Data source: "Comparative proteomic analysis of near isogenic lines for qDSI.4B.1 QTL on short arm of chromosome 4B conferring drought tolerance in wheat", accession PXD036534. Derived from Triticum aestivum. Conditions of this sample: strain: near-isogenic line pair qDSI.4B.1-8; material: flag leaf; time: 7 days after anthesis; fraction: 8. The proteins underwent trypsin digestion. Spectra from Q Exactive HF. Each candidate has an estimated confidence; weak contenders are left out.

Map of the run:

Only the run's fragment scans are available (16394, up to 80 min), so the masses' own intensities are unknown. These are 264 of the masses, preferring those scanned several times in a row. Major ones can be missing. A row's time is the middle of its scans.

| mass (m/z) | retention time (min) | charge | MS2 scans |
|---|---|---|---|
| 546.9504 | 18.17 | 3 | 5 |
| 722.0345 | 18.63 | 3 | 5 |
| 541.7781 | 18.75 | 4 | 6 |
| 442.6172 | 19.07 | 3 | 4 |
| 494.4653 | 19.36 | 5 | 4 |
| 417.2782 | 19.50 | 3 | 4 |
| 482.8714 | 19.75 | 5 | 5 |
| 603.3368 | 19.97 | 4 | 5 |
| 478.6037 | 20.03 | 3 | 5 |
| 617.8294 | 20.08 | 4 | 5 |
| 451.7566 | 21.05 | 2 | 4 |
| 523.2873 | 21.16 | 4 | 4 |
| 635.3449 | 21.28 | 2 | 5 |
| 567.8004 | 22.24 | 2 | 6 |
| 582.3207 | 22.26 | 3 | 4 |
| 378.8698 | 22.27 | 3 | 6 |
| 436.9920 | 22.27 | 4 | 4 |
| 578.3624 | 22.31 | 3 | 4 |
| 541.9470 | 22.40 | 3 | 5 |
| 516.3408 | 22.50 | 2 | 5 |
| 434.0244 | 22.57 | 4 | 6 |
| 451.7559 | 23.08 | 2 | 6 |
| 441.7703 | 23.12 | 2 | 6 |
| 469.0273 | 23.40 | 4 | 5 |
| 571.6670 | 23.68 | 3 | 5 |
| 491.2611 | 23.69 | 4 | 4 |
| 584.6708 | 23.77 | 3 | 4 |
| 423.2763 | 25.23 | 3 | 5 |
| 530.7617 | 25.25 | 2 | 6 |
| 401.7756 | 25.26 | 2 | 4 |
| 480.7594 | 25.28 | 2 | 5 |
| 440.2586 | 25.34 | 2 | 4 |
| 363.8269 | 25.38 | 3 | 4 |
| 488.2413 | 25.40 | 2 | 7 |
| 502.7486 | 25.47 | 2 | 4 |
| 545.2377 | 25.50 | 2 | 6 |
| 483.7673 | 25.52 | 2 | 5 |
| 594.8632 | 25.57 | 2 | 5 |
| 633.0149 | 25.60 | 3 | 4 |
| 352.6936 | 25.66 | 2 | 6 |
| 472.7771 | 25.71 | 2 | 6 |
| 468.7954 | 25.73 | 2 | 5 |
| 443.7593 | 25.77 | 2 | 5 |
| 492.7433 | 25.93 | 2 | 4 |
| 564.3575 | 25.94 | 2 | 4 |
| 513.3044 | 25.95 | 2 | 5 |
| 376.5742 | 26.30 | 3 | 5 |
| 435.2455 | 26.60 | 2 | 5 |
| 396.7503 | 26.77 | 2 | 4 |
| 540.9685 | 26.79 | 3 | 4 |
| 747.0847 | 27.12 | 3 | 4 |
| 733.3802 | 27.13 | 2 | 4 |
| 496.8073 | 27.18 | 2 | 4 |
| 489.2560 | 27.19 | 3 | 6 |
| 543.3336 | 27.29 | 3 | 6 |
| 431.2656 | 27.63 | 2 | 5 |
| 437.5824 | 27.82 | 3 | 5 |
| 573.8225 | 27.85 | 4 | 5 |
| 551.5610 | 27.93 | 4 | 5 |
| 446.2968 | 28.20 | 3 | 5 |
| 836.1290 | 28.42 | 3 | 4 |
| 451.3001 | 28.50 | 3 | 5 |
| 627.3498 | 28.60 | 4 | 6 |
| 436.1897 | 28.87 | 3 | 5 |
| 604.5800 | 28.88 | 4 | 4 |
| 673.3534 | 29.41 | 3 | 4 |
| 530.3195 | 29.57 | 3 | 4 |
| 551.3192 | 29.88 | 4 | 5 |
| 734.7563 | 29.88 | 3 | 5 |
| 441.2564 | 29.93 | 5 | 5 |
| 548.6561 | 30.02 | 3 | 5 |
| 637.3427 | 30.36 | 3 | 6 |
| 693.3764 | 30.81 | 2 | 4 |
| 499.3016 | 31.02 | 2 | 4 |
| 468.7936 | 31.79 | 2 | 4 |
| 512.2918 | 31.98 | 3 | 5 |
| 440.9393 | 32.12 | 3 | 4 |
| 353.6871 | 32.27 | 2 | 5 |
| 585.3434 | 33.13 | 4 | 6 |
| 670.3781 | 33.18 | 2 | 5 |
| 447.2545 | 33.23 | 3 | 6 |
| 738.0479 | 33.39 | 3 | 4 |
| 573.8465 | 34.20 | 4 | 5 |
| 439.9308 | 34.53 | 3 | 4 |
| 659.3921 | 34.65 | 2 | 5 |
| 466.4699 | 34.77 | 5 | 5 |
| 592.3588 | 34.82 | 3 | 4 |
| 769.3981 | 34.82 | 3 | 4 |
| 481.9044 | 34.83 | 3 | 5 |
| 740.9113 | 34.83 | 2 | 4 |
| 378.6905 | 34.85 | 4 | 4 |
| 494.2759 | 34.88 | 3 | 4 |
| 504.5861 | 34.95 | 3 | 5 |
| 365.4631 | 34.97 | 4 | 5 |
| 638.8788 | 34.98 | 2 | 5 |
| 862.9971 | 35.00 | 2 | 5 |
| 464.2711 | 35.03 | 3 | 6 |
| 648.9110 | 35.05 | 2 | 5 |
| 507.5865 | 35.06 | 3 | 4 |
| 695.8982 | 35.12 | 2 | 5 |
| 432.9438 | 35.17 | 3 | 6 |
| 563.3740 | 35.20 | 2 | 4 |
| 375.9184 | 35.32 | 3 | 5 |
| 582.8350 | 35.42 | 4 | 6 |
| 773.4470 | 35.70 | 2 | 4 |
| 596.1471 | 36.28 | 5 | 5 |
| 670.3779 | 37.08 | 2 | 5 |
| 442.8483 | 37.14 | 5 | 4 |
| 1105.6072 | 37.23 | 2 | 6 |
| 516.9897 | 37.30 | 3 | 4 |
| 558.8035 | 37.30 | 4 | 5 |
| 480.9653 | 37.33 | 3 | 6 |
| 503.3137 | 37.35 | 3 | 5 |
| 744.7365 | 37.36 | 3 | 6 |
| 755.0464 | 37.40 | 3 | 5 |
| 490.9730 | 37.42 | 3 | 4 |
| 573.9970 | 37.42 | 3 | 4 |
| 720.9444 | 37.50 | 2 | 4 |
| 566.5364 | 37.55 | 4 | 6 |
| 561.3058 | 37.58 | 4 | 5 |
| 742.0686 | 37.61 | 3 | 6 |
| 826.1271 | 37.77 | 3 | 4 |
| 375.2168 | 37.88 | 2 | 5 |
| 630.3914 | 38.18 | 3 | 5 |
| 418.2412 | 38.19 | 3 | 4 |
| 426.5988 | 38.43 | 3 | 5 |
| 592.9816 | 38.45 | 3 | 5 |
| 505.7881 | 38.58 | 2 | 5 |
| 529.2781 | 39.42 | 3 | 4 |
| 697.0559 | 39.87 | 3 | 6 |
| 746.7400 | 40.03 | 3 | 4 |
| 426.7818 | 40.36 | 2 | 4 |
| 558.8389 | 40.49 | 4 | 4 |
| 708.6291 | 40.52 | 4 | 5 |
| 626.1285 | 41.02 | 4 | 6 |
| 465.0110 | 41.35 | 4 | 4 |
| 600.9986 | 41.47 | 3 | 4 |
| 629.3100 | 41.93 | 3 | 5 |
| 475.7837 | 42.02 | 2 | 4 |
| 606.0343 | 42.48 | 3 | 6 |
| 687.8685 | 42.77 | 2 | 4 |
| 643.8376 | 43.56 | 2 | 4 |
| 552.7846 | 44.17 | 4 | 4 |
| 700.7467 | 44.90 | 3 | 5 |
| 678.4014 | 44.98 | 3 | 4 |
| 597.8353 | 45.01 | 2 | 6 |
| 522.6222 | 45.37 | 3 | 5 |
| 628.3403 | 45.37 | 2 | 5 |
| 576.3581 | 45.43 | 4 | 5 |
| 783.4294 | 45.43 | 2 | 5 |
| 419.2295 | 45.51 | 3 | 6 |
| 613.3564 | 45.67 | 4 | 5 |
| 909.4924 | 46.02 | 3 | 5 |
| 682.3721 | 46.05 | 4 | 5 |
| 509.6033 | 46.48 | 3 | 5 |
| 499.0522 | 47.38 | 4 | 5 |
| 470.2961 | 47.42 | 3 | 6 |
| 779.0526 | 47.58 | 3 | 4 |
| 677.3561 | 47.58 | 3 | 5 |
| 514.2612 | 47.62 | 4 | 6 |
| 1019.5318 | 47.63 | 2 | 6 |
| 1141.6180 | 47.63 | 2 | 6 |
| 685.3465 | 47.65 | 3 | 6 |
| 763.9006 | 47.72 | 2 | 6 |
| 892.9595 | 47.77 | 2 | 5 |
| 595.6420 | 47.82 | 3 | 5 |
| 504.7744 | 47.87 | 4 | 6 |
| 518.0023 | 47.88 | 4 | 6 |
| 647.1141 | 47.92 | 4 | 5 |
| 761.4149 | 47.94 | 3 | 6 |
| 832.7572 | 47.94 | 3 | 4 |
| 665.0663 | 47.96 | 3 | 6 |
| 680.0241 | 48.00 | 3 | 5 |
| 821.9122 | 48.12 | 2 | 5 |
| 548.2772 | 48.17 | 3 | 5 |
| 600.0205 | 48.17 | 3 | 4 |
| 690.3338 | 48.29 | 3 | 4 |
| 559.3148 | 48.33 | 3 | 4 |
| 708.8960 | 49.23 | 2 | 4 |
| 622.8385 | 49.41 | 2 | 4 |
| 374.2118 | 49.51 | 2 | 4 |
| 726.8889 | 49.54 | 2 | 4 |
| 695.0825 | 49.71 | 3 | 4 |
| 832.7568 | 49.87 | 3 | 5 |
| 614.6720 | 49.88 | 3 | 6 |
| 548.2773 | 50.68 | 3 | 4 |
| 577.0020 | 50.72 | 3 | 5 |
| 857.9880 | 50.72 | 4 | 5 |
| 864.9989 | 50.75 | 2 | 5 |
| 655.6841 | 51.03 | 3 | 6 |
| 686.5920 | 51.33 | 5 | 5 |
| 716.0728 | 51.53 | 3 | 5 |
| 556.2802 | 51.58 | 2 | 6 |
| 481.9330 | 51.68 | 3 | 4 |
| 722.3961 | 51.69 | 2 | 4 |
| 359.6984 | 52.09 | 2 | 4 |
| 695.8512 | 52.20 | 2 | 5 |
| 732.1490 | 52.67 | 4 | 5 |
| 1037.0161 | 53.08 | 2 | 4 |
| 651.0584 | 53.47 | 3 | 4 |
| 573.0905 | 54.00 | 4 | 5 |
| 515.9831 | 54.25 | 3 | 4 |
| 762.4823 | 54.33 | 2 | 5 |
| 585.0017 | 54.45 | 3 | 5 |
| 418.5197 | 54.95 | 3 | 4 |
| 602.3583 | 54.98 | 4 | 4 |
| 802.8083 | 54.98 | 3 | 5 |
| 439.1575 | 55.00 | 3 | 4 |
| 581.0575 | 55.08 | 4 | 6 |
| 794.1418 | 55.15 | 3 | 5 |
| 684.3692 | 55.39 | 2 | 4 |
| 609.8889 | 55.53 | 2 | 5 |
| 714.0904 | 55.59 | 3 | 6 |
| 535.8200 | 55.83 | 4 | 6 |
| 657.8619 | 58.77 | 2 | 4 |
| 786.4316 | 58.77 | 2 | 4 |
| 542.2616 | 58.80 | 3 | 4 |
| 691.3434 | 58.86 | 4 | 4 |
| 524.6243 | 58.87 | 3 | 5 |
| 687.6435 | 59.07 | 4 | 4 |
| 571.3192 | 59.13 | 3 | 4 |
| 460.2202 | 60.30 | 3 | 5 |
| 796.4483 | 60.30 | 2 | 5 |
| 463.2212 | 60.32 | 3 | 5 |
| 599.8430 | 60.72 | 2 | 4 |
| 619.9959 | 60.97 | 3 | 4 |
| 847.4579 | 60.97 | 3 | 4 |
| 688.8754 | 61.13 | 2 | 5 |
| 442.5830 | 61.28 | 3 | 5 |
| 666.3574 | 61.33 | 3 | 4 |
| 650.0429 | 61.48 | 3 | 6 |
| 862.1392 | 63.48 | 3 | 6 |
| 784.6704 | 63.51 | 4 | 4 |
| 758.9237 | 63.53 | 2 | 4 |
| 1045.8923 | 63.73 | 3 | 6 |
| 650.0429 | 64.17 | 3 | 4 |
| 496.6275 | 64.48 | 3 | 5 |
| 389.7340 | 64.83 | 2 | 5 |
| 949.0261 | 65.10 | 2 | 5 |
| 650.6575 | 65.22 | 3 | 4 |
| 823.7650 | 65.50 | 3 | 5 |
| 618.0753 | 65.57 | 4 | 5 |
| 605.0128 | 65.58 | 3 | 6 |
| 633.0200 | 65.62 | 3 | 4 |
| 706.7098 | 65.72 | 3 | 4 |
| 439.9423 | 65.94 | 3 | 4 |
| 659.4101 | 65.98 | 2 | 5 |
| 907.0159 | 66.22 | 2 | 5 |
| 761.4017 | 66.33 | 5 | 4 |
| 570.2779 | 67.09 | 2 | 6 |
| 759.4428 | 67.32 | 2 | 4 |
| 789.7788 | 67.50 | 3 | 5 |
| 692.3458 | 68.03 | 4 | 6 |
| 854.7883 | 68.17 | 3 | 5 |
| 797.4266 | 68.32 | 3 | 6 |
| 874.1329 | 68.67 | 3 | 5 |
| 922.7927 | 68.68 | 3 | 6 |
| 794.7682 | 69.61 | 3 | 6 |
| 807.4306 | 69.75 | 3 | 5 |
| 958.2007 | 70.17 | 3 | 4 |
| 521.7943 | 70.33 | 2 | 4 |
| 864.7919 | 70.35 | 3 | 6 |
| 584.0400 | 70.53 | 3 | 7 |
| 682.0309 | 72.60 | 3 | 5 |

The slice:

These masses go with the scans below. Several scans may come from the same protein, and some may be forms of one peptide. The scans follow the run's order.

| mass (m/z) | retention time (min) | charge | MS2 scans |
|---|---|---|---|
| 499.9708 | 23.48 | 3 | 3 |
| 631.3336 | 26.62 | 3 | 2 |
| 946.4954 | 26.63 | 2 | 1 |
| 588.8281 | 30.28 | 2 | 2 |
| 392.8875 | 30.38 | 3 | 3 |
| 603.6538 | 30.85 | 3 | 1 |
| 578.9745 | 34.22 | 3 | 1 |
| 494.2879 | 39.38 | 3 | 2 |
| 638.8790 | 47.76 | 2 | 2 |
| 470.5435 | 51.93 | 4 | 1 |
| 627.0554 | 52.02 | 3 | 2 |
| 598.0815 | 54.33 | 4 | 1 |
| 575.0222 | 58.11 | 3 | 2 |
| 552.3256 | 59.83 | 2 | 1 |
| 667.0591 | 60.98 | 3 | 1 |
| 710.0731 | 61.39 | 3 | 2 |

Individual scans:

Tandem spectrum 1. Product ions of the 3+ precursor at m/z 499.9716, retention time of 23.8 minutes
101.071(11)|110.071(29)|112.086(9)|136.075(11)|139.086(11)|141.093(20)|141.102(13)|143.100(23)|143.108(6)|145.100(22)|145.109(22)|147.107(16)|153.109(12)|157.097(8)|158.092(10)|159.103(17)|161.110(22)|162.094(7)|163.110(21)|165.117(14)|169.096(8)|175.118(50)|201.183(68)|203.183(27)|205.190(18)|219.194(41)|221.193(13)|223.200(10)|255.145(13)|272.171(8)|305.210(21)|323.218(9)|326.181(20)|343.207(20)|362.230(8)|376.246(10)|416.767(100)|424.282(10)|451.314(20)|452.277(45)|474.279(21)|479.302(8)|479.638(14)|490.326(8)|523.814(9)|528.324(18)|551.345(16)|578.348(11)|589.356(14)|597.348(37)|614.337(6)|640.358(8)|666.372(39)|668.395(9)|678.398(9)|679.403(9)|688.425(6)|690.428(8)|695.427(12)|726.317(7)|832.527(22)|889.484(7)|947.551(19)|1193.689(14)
Rank 1: no confident match

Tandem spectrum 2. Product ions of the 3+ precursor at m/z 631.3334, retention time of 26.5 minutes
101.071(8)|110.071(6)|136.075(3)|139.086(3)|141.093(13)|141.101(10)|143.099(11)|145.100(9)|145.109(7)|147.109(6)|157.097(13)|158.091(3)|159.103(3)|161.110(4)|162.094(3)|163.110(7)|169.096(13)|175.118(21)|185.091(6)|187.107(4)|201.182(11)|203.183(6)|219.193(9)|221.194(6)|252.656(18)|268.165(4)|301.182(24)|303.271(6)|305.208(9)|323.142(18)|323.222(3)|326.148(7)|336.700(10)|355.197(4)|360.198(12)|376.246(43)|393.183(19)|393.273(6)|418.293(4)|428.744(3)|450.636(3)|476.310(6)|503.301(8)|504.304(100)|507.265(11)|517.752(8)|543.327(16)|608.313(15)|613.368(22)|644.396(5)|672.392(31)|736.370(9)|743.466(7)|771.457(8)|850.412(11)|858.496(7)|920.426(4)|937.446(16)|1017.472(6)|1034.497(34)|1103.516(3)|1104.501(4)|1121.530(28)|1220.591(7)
Rank 1: (itraq8)-AQPAVSPSNQTFGQR [very strong, 99%]
Protein: SEC7 domain-containing protein (CAMPLR22A2D_LOCUS1958, A0A9R1ES68)
What each peak is:
immonium Q 101.071
int. PA-CO 141.101
int. SP-CO 157.097
y1-NH3+ 158.091
int. PA 169.096
y1+ 175.118
int. SP 185.091
int. VS 187.107
int. PAV 268.165
int. PAVS 355.197
y3+ 360.198
b1+ 376.246
a2+ 476.310
b2+ 504.304
y4+ 507.265
y9++ 517.752
y5+ 608.313
a4+ 644.396
b4+ 672.392
y6+ 736.370
a5+ 743.466
b5+ 771.457
y7+ 850.412
b6+ 858.496
y8-NH3+ 920.426
y8+ 937.446
y9-NH3+ 1017.472
y9+ 1034.497
y10-H2O+ 1103.516
y10-NH3+ 1104.501
y10+ 1121.530
y11+ 1220.591

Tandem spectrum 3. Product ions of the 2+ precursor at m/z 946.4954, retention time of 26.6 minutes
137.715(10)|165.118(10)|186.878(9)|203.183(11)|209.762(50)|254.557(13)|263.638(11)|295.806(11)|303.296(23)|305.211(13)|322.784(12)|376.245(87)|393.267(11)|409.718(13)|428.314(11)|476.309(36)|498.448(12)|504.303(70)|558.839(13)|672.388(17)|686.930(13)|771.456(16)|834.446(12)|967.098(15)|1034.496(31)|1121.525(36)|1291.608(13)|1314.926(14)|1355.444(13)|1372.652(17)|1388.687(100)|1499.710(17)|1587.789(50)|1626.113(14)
Same neutral mass as scan 2, in a different charge state and at about the same time. Recurring here: scan 2's b1+, b2+, b4+, b5+, y9+ and y10+.
Rank 1: (itraq8)-AQPAVSPSNQTFGQR [strong, 90%]
Protein: SEC7 domain-containing protein (CAMPLR22A2D_LOCUS1958, A0A9R1ES68)
What each peak is:
whole tag 305.211
b1+ 376.245
a2+ 476.309
b2+ 504.303
b4+ 672.388
b5+ 771.456
y9+ 1034.496
y10+ 1121.525
y12+ 1291.608
y13+ 1388.687
y14-NH3+ 1499.710

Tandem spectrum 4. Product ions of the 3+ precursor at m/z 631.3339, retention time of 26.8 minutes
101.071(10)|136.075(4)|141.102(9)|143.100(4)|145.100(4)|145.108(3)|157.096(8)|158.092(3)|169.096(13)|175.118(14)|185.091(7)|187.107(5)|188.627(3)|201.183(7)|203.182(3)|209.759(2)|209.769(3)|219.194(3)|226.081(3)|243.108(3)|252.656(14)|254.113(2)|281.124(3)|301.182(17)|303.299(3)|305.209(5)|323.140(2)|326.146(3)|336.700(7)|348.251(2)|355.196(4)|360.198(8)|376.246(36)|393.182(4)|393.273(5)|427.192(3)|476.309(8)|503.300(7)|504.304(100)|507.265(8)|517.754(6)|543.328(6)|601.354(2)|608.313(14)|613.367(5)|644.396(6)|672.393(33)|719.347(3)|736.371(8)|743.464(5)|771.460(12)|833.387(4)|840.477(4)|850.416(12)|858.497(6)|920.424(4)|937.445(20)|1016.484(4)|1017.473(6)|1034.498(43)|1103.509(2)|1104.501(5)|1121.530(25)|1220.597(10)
The same precursor as scan 2 and at about the same time. Recurring here: that scan's y5+, y6+, y7+, y8+, y9+, y9++, y10+ and y11+.
Rank 1: (itraq8)-AQPAVSPSNQTFGQR [very strong, 99%]
Protein: SEC7 domain-containing protein (CAMPLR22A2D_LOCUS1958, A0A9R1ES68)
What each peak is:
immonium Q 101.071
int. PA-CO 141.102
int. SP-CO 157.096
y1-NH3+ 158.092
int. PA 169.096
y1+ 175.118
int. SP 185.091
int. VS 187.107
int. NQ 243.108
whole tag 305.209
a1+ 348.251
int. PAVS 355.196
y3+ 360.198
b1+ 376.246
int. PSNQ 427.192
a2+ 476.309
b2+ 504.304
y4+ 507.265
y9++ 517.754
b3+ 601.354
y5+ 608.313
a4+ 644.396
b4+ 672.393
y6-NH3+ 719.347
y6+ 736.371
a5+ 743.464
b5+ 771.460
y7-NH3+ 833.387
b6-H2O+ 840.477
y7+ 850.416
b6+ 858.497
y8-NH3+ 920.424
y8+ 937.445
y9-H2O+ 1016.484
y9-NH3+ 1017.473
y9+ 1034.498
y10-H2O+ 1103.509
y10-NH3+ 1104.501
y10+ 1121.530
y11+ 1220.597

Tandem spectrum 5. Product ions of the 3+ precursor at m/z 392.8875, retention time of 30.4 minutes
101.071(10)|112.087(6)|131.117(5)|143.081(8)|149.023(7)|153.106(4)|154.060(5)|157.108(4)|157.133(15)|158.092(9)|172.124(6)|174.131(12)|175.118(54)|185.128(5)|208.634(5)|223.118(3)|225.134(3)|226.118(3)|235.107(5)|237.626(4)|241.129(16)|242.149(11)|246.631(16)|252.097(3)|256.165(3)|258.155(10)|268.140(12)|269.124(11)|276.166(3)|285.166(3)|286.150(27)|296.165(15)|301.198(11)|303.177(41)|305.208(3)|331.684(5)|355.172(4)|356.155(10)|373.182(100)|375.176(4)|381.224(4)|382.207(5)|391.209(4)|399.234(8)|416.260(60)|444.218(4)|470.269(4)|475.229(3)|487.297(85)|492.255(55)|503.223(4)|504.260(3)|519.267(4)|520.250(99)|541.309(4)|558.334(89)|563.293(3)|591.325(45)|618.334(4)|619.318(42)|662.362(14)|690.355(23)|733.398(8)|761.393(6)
Rank 1: TRDFVAALQR [very strong, 99%]
Protein: Large ribosomal subunit protein uL4c (CFC21_051721, A0A9R1G8F8)
What each peak is:
immonium Q 101.071
immonium R-NH3 112.087
int. AA 143.081
y1-H2O+ 157.108
int. AL-CO 157.133
y1-NH3+ 158.092
y1+ 175.118
int. AL 185.128
y3++ 208.634
b2-NH3+ 241.129
int. LQ 242.149
int. AAL 256.165
b2+ 258.155
y2-H2O+ 285.166
y2-NH3+ 286.150
y2+ 303.177
b3-H2O+ 355.172
b3-NH3+ 356.155
b3+ 373.182
y3-NH3+ 399.234
y3+ 416.260
y4-NH3+ 470.269
y4+ 487.297
a4+ 492.255
b4-NH3+ 503.223
b4+ 520.250
y5-NH3+ 541.309
y5+ 558.334
a5+ 591.325
b5+ 619.318
a6+ 662.362
b6+ 690.355
a7+ 733.398
b7+ 761.393

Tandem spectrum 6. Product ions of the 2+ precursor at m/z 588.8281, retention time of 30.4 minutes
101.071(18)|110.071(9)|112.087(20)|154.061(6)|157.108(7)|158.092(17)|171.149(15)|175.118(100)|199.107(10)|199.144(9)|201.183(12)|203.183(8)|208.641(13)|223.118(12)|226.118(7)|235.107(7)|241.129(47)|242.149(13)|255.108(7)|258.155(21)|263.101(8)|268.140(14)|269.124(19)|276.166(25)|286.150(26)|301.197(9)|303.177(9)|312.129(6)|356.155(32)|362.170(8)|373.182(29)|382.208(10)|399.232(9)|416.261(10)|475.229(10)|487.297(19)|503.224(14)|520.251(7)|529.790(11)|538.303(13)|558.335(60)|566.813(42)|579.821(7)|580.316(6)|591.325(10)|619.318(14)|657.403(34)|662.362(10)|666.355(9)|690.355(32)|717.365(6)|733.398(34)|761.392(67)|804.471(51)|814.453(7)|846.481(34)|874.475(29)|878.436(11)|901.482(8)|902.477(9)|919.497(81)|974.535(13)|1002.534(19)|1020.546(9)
Same neutral mass as scan 5, at another charge and at about the same time. The peaks in common include that scan's b5+, b6+, b7+, y1+, y2+, y3+, y4+ and y5+.
Rank 1: TRDFVAALQR [very strong, 99%]
Protein: Large ribosomal subunit protein uL4c (CFC21_051721, A0A9R1G8F8)
What each peak is:
immonium Q 101.071
immonium R-NH3 112.087
y1-H2O+ 157.108
y1-NH3+ 158.092
y1+ 175.118
int. DF-CO 235.107
b2-NH3+ 241.129
int. LQ 242.149
b2+ 258.155
int. DF 263.101
y2-NH3+ 286.150
y2+ 303.177
b3-NH3+ 356.155
int. DFV 362.170
b3+ 373.182
y3-NH3+ 399.232
y3+ 416.261
y4+ 487.297
b4-NH3+ 503.224
b4+ 520.251
y9-NH3++ 529.790
y9++ 538.303
y5+ 558.335
prec-H2O++ 579.821
prec-NH3++ 580.316
a5+ 591.325
b5+ 619.318
y6+ 657.403
a6+ 662.362
b6+ 690.355
a7+ 733.398
b7+ 761.392
y7+ 804.471
a8+ 846.481
b8+ 874.475
y8-H2O+ 901.482
y8-NH3+ 902.477
y8+ 919.497
a9+ 974.535
b9+ 1002.534

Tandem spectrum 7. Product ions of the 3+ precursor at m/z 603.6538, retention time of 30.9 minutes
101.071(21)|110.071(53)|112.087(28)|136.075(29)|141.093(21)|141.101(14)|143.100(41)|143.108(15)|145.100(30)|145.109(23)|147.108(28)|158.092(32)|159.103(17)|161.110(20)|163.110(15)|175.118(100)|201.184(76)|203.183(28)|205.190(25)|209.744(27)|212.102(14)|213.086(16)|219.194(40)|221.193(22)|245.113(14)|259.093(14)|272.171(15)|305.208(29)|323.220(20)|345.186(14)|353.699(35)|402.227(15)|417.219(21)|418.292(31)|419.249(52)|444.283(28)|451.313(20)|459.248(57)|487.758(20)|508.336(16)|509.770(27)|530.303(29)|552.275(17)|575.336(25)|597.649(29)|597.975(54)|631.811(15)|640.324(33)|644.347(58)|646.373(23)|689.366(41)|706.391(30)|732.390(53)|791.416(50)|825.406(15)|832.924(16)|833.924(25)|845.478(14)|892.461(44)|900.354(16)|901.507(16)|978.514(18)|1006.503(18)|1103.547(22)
Rank 1: (itraq8)-RMNPNTFNLQNR [very strong, 99%]
Protein: DNA gyrase subunit A, chloroplastic/mitochondrial (A0A3B6KS89)
What each peak is:
immonium Q 101.071
immonium R-NH3 112.087
y1-NH3+ 158.092
y1+ 175.118
int. NP 212.102
b3-NH3++ 345.186
b3++ 353.699
b4++ 402.227
y3+ 417.219
b5++ 459.248
b6++ 509.770
y4+ 530.303
y9++ 552.275
prec-H2O+++ 597.649
prec-NH3+++ 597.975
b8-NH3++ 631.811
b8++ 640.324
y5+ 644.347
b3-NH3+ 689.366
b3+ 706.391
y6+ 791.416
y7+ 892.461
y8+ 1006.503
y9+ 1103.547

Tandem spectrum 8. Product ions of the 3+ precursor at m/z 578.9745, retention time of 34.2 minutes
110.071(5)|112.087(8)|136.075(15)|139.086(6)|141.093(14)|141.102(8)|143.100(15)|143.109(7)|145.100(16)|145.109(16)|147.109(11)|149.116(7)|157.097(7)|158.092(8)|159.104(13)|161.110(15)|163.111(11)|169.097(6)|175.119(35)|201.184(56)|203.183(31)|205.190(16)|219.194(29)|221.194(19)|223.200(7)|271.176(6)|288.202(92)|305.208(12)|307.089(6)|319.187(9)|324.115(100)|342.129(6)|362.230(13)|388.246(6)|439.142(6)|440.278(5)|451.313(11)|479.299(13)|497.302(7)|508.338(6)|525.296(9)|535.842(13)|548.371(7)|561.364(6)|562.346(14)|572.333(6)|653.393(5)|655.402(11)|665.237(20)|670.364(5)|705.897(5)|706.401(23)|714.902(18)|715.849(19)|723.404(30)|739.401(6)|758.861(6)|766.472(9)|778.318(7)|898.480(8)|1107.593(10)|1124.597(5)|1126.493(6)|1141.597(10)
Rank 1: (itraq8)-GYK(itraq8)LPEDC(mmts)R [very strong, 99%]
Protein: DNA gyrase subunit A, chloroplastic/mitochondrial (A0A3B6KS89)
What each peak is:
immonium R-NH3 112.087
immonium Y 136.075
y1-NH3+ 158.092
y1+ 175.119
y2-NH3+ 307.089
y2+ 324.115
int. PED 342.129
b1+ 362.230
y3+ 439.142
b3++ 479.299
a2+ 497.302
b2+ 525.296
b4++ 535.842
y5+ 665.237
b7++ 706.401
y6+ 778.318

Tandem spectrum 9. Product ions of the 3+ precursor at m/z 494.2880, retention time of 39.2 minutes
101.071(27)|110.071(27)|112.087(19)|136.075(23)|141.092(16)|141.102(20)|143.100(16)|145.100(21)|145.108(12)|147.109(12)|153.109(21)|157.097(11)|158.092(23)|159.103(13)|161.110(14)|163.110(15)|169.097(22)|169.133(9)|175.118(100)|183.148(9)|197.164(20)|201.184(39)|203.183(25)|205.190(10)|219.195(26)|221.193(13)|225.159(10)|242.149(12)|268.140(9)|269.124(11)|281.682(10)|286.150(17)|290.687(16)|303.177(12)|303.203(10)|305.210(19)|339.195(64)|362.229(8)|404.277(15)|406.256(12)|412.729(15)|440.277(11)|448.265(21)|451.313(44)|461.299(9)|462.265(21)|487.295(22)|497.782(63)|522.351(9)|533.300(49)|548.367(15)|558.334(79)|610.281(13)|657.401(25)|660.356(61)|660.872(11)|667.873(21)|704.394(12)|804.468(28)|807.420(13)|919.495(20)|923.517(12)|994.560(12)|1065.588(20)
Against scan 6, this peptide measures about 304.20 Da heavier. The peaks in common include that scan's y1+, y2+, y4+, y5+, y6+, y7+ and y8+. Shifted by that mass: scan 6's b5+ to 923.517, b6+ to 994.560, b7+ to 1065.588.
Rank 1: (itraq8)-TRDFVAALQR [very strong, 99%]
Protein: Large ribosomal subunit protein uL4c (CFC21_051721, A0A9R1G8F8)
What each peak is:
immonium Q 101.071
immonium R-NH3 112.087
y1-NH3+ 158.092
y1+ 175.118
int. LQ 242.149
b2++ 281.682
y2-NH3+ 286.150
y2+ 303.177
whole tag 305.210
b3++ 339.195
b1+ 406.256
b4++ 412.729
b5++ 462.265
y4+ 487.295
b6++ 497.782
b7++ 533.300
y5+ 558.334
y6+ 657.401
b3-NH3+ 660.356
y7+ 804.468
b4-NH3+ 807.420
y8+ 919.495
b5+ 923.517
b6+ 994.560
b7+ 1065.588

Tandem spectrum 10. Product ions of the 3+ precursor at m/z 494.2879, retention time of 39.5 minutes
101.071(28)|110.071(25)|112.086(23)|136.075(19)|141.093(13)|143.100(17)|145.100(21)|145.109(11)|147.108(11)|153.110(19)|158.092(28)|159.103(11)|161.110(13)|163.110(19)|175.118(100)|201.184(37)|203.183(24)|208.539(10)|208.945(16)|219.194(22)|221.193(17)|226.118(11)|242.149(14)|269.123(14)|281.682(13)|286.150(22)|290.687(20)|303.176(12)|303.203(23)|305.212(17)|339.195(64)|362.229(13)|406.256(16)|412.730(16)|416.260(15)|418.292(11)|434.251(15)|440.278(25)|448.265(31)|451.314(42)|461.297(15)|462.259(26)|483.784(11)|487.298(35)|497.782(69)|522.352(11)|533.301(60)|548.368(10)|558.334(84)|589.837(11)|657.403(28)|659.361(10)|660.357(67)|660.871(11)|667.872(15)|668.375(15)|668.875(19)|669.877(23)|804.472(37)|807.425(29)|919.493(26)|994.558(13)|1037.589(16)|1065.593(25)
The same precursor as scan 9 and at about the same time. Shared peaks include scan 9's b7++, y1+, y2+, y4+, y5+, y6+, y7+ and y8+.
Rank 1: (itraq8)-TRDFVAALQR [very strong, 99%]
Protein: Large ribosomal subunit protein uL4c (CFC21_051721, A0A9R1G8F8)
What each peak is:
immonium Q 101.071
immonium R-NH3 112.086
y1-NH3+ 158.092
y1+ 175.118
int. LQ 242.149
b2++ 281.682
y2-NH3+ 286.150
y2+ 303.176
whole tag 305.212
b3++ 339.195
b1+ 406.256
b4++ 412.730
y3+ 416.260
b5++ 462.259
y4+ 487.298
b6++ 497.782
b7++ 533.301
y5+ 558.334
b8++ 589.837
y6+ 657.403
b3-NH3+ 660.357
y7+ 804.472
b4-NH3+ 807.425
y8+ 919.493
b6+ 994.558
b7+ 1065.593

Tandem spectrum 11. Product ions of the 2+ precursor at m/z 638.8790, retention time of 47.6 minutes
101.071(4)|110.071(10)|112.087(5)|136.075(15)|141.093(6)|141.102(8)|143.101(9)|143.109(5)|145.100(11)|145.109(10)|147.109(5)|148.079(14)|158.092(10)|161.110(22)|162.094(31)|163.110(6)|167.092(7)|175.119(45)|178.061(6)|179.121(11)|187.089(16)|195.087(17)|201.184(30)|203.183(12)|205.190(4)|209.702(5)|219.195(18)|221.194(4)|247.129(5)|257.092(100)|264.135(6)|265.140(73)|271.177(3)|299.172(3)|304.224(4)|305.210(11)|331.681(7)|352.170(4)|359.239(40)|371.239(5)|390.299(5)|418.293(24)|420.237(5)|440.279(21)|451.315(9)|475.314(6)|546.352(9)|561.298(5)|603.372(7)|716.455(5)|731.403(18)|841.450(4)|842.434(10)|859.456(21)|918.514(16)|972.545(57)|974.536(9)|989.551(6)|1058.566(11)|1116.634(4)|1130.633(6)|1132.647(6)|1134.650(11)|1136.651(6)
Rank 1: (itraq8)-LQGISDAIR [very strong, 99%]
Protein: adenine phosphoribosyltransferase (LOC123127780, A0A3B6NRU3)
What each peak is:
immonium Q 101.071
immonium R-NH3 112.087
y1-NH3+ 158.092
y1+ 175.119
y2-NH3+ 271.177
int. QGI 299.172
whole tag 305.210
y3+ 359.239
a1+ 390.299
b1+ 418.293
b2+ 546.352
y5+ 561.298
b3+ 603.372
b4+ 716.455
y7+ 731.403
y8-H2O+ 841.450
y8-NH3+ 842.434
y8+ 859.456
b6+ 918.514
b7+ 989.551

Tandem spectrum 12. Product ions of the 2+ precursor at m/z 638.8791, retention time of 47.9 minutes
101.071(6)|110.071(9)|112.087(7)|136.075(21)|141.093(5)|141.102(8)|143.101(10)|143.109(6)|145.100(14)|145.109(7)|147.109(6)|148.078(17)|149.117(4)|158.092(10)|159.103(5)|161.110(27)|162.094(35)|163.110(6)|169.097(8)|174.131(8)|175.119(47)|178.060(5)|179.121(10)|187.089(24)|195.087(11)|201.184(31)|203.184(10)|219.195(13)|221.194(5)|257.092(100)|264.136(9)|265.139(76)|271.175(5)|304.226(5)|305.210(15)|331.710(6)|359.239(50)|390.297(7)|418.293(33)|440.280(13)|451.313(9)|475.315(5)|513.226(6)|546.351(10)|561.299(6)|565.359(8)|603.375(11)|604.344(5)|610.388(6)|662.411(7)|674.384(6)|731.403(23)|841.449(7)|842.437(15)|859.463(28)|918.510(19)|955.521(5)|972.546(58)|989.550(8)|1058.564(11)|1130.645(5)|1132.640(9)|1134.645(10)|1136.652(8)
The same precursor as scan 11 and at about the same time. The peaks in common include that scan's b3+, b6+, b7+, y1+, y3+, y5+, y7+ and y8+.
Rank 1: (itraq8)-LQGISDAIR [very strong, 99%]
Protein: adenine phosphoribosyltransferase (LOC123127780, A0A3B6NRU3)
What each peak is:
immonium Q 101.071
immonium R-NH3 112.087
y1-NH3+ 158.092
y1+ 175.119
y2-NH3+ 271.175
whole tag 305.210
y3+ 359.239
a1+ 390.297
b1+ 418.293
b2+ 546.351
y5+ 561.299
b3+ 603.375
y6+ 674.384
y7+ 731.403
y8-H2O+ 841.449
y8-NH3+ 842.437
y8+ 859.463
b6+ 918.510
b7+ 989.550

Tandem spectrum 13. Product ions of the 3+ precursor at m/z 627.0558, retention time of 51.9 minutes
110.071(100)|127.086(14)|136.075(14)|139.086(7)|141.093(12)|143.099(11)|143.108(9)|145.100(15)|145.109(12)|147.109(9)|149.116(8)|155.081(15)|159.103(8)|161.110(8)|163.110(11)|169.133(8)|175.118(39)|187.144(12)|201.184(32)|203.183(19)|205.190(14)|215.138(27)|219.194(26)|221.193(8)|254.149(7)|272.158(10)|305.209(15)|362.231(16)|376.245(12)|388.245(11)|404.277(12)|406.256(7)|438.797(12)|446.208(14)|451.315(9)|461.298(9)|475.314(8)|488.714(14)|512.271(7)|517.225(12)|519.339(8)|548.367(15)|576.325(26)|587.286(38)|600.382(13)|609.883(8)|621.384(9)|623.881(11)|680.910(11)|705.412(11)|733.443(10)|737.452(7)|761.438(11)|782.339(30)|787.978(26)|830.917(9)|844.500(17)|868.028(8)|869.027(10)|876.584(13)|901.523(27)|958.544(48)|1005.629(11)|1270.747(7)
Rank 1: (itraq8)-TIAGNLEGLVK(itraq8)R [strong, 90%]
Protein: Uncharacterized protein (LOC123068651, A0A3B6EBS0)
What each peak is:
y1+ 175.118
whole tag 305.209
b1+ 406.256
y5++ 438.797
b2+ 519.339
prec-NH3+++ 621.384
y10++ 680.910
a5+ 733.443
y11++ 737.452
b5+ 761.438
b11-NH3++ 844.500
y5+ 876.584
y6+ 1005.629
Another precursor seems to contribute: (itraq8)-GVDC(mmts)GHGGPFGAVVVR [z=3] - b2+ 461.298, b3+ 576.325, y6+ 600.382, b5+ 782.339, y9+ 901.523, y10+ 958.544

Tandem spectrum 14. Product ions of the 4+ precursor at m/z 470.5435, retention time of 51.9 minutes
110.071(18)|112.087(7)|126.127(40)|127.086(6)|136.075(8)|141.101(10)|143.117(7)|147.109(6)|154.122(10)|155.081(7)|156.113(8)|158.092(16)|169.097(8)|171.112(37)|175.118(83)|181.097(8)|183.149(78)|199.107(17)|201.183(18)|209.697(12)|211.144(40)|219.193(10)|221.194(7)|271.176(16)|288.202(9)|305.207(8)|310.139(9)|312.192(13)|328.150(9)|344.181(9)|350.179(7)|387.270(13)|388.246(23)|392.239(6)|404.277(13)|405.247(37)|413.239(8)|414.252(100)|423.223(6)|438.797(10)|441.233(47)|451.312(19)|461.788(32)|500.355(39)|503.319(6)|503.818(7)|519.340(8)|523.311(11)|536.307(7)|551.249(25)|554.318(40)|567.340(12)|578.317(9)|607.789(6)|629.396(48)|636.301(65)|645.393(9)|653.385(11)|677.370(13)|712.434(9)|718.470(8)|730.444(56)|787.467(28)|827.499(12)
The same neutral mass as scan 13, at another charge and at about the same time. Recurring here: scan 13's b2+, y1+ and y5++.
Rank 1: (itraq8)-TIAGNLEGLVK(itraq8)R [strong, 90%]
Protein: Uncharacterized protein (LOC123068651, A0A3B6EBS0)
What each peak is:
immonium R-NH3 112.087
y1-NH3+ 158.092
y1+ 175.118
y5++ 438.797
y6++ 503.319
y6++ isotope 503.818
b2+ 519.340
b4-H2O+ 629.396
y9++ 645.393

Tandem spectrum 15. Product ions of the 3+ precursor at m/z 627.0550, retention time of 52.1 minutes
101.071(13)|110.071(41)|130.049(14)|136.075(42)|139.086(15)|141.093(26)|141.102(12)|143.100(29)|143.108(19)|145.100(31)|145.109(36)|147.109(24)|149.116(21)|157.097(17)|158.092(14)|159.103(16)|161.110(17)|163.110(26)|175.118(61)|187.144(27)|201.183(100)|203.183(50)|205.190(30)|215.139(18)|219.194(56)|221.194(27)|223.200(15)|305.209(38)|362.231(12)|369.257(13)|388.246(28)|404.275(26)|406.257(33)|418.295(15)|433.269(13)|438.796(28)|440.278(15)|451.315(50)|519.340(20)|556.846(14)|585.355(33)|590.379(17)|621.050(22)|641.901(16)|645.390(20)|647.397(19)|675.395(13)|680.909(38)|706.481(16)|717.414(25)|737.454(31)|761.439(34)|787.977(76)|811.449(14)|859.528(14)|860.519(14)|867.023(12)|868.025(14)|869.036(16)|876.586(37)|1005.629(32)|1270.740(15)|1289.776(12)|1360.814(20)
The same neutral mass as scan 14, in a different charge state and at about the same time. The peaks in common include that scan's b2+, y1+, y5++ and y9++.
Rank 1: (itraq8)-TIAGNLEGLVK(itraq8)R [very strong, 99%]
Protein: Uncharacterized protein (LOC123068651, A0A3B6EBS0)
What each peak is:
y1-NH3+ 158.092
y1+ 175.118
whole tag 305.209
b1+ 406.257
y5++ 438.796
b2+ 519.340
b3+ 590.379
prec-H2O+++ 621.050
y9++ 645.390
b4+ 647.397
y10++ 680.909
y3+ 706.481
y11++ 737.454
b5+ 761.439
y5+ 876.586
y6+ 1005.629
y9+ 1289.776
y10+ 1360.814

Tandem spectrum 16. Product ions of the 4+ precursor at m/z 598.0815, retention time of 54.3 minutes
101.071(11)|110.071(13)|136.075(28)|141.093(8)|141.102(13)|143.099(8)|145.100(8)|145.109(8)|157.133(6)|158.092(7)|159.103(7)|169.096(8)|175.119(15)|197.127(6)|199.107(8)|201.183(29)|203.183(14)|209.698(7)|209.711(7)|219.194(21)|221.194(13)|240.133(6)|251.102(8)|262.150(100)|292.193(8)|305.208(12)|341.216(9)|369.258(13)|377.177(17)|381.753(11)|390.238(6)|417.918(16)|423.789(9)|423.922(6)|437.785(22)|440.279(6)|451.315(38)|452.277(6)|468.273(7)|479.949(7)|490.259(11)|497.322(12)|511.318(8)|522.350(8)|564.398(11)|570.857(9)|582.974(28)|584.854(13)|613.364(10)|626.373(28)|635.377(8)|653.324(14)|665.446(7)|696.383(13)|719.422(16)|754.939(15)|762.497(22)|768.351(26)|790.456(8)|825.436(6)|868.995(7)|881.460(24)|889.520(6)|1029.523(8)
Rank 1: (itraq8)-K(itraq8)HFFTPAAIDYLN(deam)SR [very strong, 99%]
Protein: Large ribosomal subunit protein uL4c (CFC21_051721, A0A9R1G8F8)
What each peak is:
immonium H 110.071
immonium Y 136.075
int. PA-CO 141.102
y1-NH3+ 158.092
int. PA 169.096
y1+ 175.119
int. TP 199.107
int. PAA 240.133
y2+ 262.150
b2+++ 292.193
whole tag 305.208
b3+++ 341.216
b1++ 369.258
y3+ 377.177
b4+++ 390.238
b5+++ 423.922
b2++ 437.785
b7+++ 479.949
y4+ 490.259
b3++ 511.318
b4++ 584.854
b5-H2O++ 626.373
b5++ 635.377
y5+ 653.324
b7++ 719.422
b8++ 754.939
y6+ 768.351
b10++ 868.995

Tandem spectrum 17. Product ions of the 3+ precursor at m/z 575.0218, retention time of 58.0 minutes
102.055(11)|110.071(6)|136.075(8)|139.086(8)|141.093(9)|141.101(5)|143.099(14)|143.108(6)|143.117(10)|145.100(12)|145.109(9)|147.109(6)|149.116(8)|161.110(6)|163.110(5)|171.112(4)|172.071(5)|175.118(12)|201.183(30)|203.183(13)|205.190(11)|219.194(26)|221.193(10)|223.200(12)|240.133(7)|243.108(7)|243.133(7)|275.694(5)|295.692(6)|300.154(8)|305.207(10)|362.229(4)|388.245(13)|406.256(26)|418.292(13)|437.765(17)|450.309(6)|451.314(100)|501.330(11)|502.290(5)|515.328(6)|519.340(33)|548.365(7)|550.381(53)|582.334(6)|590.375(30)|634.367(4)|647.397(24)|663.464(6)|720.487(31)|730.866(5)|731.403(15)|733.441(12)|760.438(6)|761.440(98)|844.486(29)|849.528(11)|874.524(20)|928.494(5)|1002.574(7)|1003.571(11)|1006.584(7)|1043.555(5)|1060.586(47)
Relative to scan 15, the neutral mass is about 156.10 Da lighter. The peaks in common include scan 15's b1+, b2+, b3+, b4+ and b5+. Moved by the same mass: scan 15's y3+ to 550.381 (y2+ here), y5+ to 720.487 (y4+ here), y6+ to 849.528 (y5+ here).
Rank 1: (itraq8)-TIAGNLEGLVK(itraq8) [very strong, 99%]
Protein: Uncharacterized protein (LOC123068651, A0A3B6EBS0)
What each peak is:
immonium E 102.055
int. GL-CO 143.117
int. GL 171.112
int. GN 172.071
int. AGN 243.108
int. LE 243.133
y2++ 275.694
int. LEG 300.154
b1+ 406.256
y1+ 451.314
b2-H2O+ 501.330
b2+ 519.340
y2+ 550.381
b3+ 590.375
b4+ 647.397
y3+ 663.464
y4+ 720.487
a5+ 733.441
b5+ 761.440
y5+ 849.528
b6+ 874.524
b7+ 1003.571
b8-NH3+ 1043.555
b8+ 1060.586

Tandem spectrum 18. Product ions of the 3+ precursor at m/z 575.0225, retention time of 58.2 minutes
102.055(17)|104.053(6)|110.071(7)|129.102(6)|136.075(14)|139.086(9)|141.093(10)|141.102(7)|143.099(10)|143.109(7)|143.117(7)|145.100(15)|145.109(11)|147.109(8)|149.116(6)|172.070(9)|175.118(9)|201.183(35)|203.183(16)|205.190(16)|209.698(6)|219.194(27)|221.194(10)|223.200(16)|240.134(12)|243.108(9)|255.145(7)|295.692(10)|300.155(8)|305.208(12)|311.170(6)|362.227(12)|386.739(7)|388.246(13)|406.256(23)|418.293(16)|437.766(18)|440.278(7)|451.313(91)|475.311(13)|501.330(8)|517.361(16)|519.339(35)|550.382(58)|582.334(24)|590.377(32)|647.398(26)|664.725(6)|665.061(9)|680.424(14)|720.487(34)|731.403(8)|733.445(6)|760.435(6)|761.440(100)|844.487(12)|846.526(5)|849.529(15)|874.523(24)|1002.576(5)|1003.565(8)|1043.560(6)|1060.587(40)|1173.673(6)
The same precursor as scan 17 and at about the same time. The peaks in common include that scan's b5+, b6+, b7+, b8+, y1+, y2+, y4+ and y5+.
Rank 1: (itraq8)-TIAGNLEGLVK(itraq8) [very strong, 99%]
Protein: Uncharacterized protein (LOC123068651, A0A3B6EBS0)
What each peak is:
immonium E 102.055
int. GN 172.070
int. AGN 243.108
int. LEG 300.155
whole tag 305.208
b1+ 406.256
y1+ 451.313
b2-H2O+ 501.330
b2+ 519.339
y2+ 550.382
b3+ 590.377
b4+ 647.398
y4+ 720.487
a5+ 733.445
b5+ 761.440
a6+ 846.526
y5+ 849.529
b6+ 874.523
b7+ 1003.565
b8-NH3+ 1043.560
b8+ 1060.587
b9+ 1173.673

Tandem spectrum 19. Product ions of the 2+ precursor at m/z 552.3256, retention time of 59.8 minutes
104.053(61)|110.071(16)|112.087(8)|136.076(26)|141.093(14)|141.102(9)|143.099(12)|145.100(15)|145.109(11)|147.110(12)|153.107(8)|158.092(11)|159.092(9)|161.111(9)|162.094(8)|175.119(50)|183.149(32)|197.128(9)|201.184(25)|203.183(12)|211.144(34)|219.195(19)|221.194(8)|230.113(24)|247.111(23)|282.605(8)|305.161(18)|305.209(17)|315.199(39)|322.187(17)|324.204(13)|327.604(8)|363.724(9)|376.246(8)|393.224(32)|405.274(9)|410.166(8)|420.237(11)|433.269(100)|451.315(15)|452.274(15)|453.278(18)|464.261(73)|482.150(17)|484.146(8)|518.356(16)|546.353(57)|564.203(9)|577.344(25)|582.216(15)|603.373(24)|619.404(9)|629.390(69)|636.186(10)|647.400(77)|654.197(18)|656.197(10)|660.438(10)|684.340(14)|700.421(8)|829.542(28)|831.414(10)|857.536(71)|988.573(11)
Rank 1: (itraq8)-QLTPLMP [strong, 95%]
Protein: SEC7 domain-containing protein (CAMPLR22A2D_LOCUS1958, A0A9R1ES68)
What each peak is:
immonium M 104.053
y2+ 247.111
whole tag 305.209
a1+ 405.274
b1+ 433.269
a2+ 518.356
b2+ 546.353
a3+ 619.404
b3-H2O+ 629.390
b3+ 647.400
a5+ 829.542
b5+ 857.536
b6+ 988.573

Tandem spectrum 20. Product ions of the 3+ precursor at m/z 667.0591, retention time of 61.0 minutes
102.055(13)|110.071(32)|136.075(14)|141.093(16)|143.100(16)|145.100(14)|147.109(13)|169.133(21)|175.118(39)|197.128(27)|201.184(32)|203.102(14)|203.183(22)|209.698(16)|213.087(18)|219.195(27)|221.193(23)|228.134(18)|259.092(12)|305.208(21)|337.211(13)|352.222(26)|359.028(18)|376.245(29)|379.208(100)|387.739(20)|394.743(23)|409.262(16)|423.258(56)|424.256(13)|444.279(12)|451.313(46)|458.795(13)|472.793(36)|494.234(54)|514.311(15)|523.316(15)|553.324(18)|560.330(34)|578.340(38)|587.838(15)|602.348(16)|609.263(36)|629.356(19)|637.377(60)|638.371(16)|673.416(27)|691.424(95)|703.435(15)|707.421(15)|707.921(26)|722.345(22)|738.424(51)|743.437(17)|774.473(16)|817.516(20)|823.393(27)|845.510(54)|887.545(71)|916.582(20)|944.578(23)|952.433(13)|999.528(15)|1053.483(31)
Rank 1: (itraq8)-ATTLPVINFTGEK(itraq8) [very strong, 99%]
Protein: Large ribosomal subunit protein uL4c (CFC21_051721, A0A9R1G8F8)
What each peak is:
immonium E 102.055
whole tag 305.208
b1+ 376.245
y1+ 451.313
b3-H2O+ 560.330
b3+ 578.340
y3+ 637.377
b4-H2O+ 673.416
b4+ 691.424
y4+ 738.424
b6+ 887.545
y6+ 999.528

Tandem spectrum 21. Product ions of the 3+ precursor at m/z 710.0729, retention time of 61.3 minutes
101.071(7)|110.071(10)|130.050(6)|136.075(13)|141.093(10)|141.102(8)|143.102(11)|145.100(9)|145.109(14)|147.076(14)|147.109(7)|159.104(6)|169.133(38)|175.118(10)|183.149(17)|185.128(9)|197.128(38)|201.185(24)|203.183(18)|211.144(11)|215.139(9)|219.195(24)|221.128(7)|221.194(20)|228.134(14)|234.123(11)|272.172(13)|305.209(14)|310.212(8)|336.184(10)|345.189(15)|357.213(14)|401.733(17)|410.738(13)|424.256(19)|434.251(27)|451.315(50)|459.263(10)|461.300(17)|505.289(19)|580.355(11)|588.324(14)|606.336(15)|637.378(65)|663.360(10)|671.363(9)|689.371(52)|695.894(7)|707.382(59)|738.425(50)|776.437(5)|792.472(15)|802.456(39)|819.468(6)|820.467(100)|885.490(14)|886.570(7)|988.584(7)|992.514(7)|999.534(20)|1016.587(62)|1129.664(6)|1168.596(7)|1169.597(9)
Compared with scan 20, this peptide measures about 129.04 Da heavier. The peaks in common include that scan's y1+, y3+, y4+ and y6+. Shifted by that mass: that scan's b1+ to 505.289 (b2+ here), b3+ to 707.382 (b4+ here), b4+ to 820.467 (b5+ here), b6+ to 1016.587 (b7+ here).
Rank 1: (itraq8)-EATTLPVINFTGEK(itraq8) [very strong, 99%]
Protein: Large ribosomal subunit protein uL4c (CFC21_051721, A0A9R1G8F8)
What each peak is:
int. PV-CO 169.133
int. LP-CO 183.149
int. PV 197.128
int. LP 211.144
int. TL 215.139
int. IN 228.134
whole tag 305.209
int. LPV 310.212
int. PVIN 424.256
b1+ 434.251
y1+ 451.315
b2+ 505.289
y2+ 580.355
b3-H2O+ 588.324
b3+ 606.336
y3+ 637.378
b4-H2O+ 689.371
b4+ 707.382
y4+ 738.425
a5+ 792.472
b5-H2O+ 802.456
b5+ 820.467
y5+ 885.490
y6+ 999.534
b7+ 1016.587
b8+ 1129.664

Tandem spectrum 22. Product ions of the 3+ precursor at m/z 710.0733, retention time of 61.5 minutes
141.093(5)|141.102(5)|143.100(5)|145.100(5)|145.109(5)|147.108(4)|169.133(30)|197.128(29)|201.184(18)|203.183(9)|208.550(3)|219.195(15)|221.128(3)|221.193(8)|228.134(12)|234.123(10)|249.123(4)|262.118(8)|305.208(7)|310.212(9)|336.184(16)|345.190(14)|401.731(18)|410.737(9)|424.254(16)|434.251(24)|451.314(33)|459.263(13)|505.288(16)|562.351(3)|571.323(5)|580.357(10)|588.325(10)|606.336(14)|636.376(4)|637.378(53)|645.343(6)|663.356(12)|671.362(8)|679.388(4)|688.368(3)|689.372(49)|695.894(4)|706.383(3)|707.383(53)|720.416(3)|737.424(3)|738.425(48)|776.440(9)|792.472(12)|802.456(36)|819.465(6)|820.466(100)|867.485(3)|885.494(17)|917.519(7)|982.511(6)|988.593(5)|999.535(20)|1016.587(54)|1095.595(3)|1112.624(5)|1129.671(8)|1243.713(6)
Same precursor as scan 21 and at about the same time. Shared peaks include that scan's b7+, b8+, y1+, y2+, y3+, y4+, y5+ and y6+.
Rank 1: (itraq8)-EATTLPVINFTGEK(itraq8) [very strong, 99%]
Protein: Large ribosomal subunit protein uL4c (CFC21_051721, A0A9R1G8F8)
What each peak is:
int. PV-CO 169.133
int. PV 197.128
int. FT-CO 221.128
int. IN 228.134
int. NF-CO 234.123
int. FT 249.123
int. NF 262.118
whole tag 305.208
int. LPV 310.212
int. PVIN 424.254
b1+ 434.251
y1+ 451.314
b2+ 505.288
y2-H2O+ 562.351
int. PVINF 571.323
y2+ 580.357
b3-H2O+ 588.325
b3+ 606.336
y3+ 637.378
a4+ 679.388
b4-H2O+ 689.372
b4+ 707.383
y4-H2O+ 720.416
y4+ 738.425
a5+ 792.472
b5-H2O+ 802.456
b5+ 820.466
y5-H2O+ 867.485
y5+ 885.494
b6+ 917.519
y6-NH3+ 982.511
a7+ 988.593
y6+ 999.535
b7+ 1016.587
y7-NH3+ 1095.595
y7+ 1112.624
b8+ 1129.671
b9+ 1243.713

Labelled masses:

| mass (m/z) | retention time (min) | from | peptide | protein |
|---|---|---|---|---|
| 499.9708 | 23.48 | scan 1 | unlabelled | - |
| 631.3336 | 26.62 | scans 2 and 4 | (itraq8)-AQPAVSPSNQTFGQR | SEC7 domain-containing protein (A0A9R1ES68) |
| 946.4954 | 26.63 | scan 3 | (itraq8)-AQPAVSPSNQTFGQR | SEC7 domain-containing protein (A0A9R1ES68) |
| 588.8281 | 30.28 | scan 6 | TRDFVAALQR | Large ribosomal subunit protein uL4c (A0A9R1G8F8) |
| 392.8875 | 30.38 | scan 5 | TRDFVAALQR | Large ribosomal subunit protein uL4c (A0A9R1G8F8) |
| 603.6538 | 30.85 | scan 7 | (itraq8)-RMNPNTFNLQNR | DNA gyrase subunit A, chloroplastic/mitochondrial (A0A3B6KS89) |
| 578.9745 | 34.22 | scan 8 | (itraq8)-GYK(itraq8)LPEDC(mmts)R | DNA gyrase subunit A, chloroplastic/mitochondrial (A0A3B6KS89) |
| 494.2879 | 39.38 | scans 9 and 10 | (itraq8)-TRDFVAALQR | Large ribosomal subunit protein uL4c (A0A9R1G8F8) |
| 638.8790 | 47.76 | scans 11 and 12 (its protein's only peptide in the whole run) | (itraq8)-LQGISDAIR | adenine phosphoribosyltransferase (A0A3B6NRU3) (rests on one peptide) |
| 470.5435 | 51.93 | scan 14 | (itraq8)-TIAGNLEGLVK(itraq8)R | Uncharacterized protein (A0A3B6EBS0) |
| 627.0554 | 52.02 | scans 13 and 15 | (itraq8)-TIAGNLEGLVK(itraq8)R | Uncharacterized protein (A0A3B6EBS0) |
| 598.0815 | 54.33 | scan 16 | (itraq8)-K(itraq8)HFFTPAAIDYLN(deam)SR | Large ribosomal subunit protein uL4c (A0A9R1G8F8) |
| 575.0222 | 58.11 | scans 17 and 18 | (itraq8)-TIAGNLEGLVK(itraq8) | Uncharacterized protein (A0A3B6EBS0) |
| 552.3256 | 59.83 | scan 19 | (itraq8)-QLTPLMP | SEC7 domain-containing protein (A0A9R1ES68) |
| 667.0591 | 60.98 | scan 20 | (itraq8)-ATTLPVINFTGEK(itraq8) | Large ribosomal subunit protein uL4c (A0A9R1G8F8) |
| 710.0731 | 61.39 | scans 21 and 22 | (itraq8)-EATTLPVINFTGEK(itraq8) | Large ribosomal subunit protein uL4c (A0A9R1G8F8) |

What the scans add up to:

- Scans 2, 3, 4 and 19: 2 peptides of SEC7 domain-containing protein (CAMPLR22A2D_LOCUS1958, A0A9R1ES68). These scans cover residues 1436-1450 and 1709-1715 of its 1715 residues.
- Scans 5, 6, 9, 10, 16, 20, 21 and 22: 4 peptides of Large ribosomal subunit protein uL4c (CFC21_051721, A0A9R1G8F8). These scans cover residues 60-73, 199-208 and 256-270 of its 320 residues.
- Scans 7 and 8: 2 peptides of DNA gyrase subunit A, chloroplastic/mitochondrial (A0A3B6KS89). These scans cover residues 615-626 and 854-862 of its 937 residues.
- Scans 13, 14, 15, 17 and 18: 2 peptides of Uncharacterized protein (LOC123068651, A0A3B6EBS0). These scans cover residues 351-362 of its 744 residues.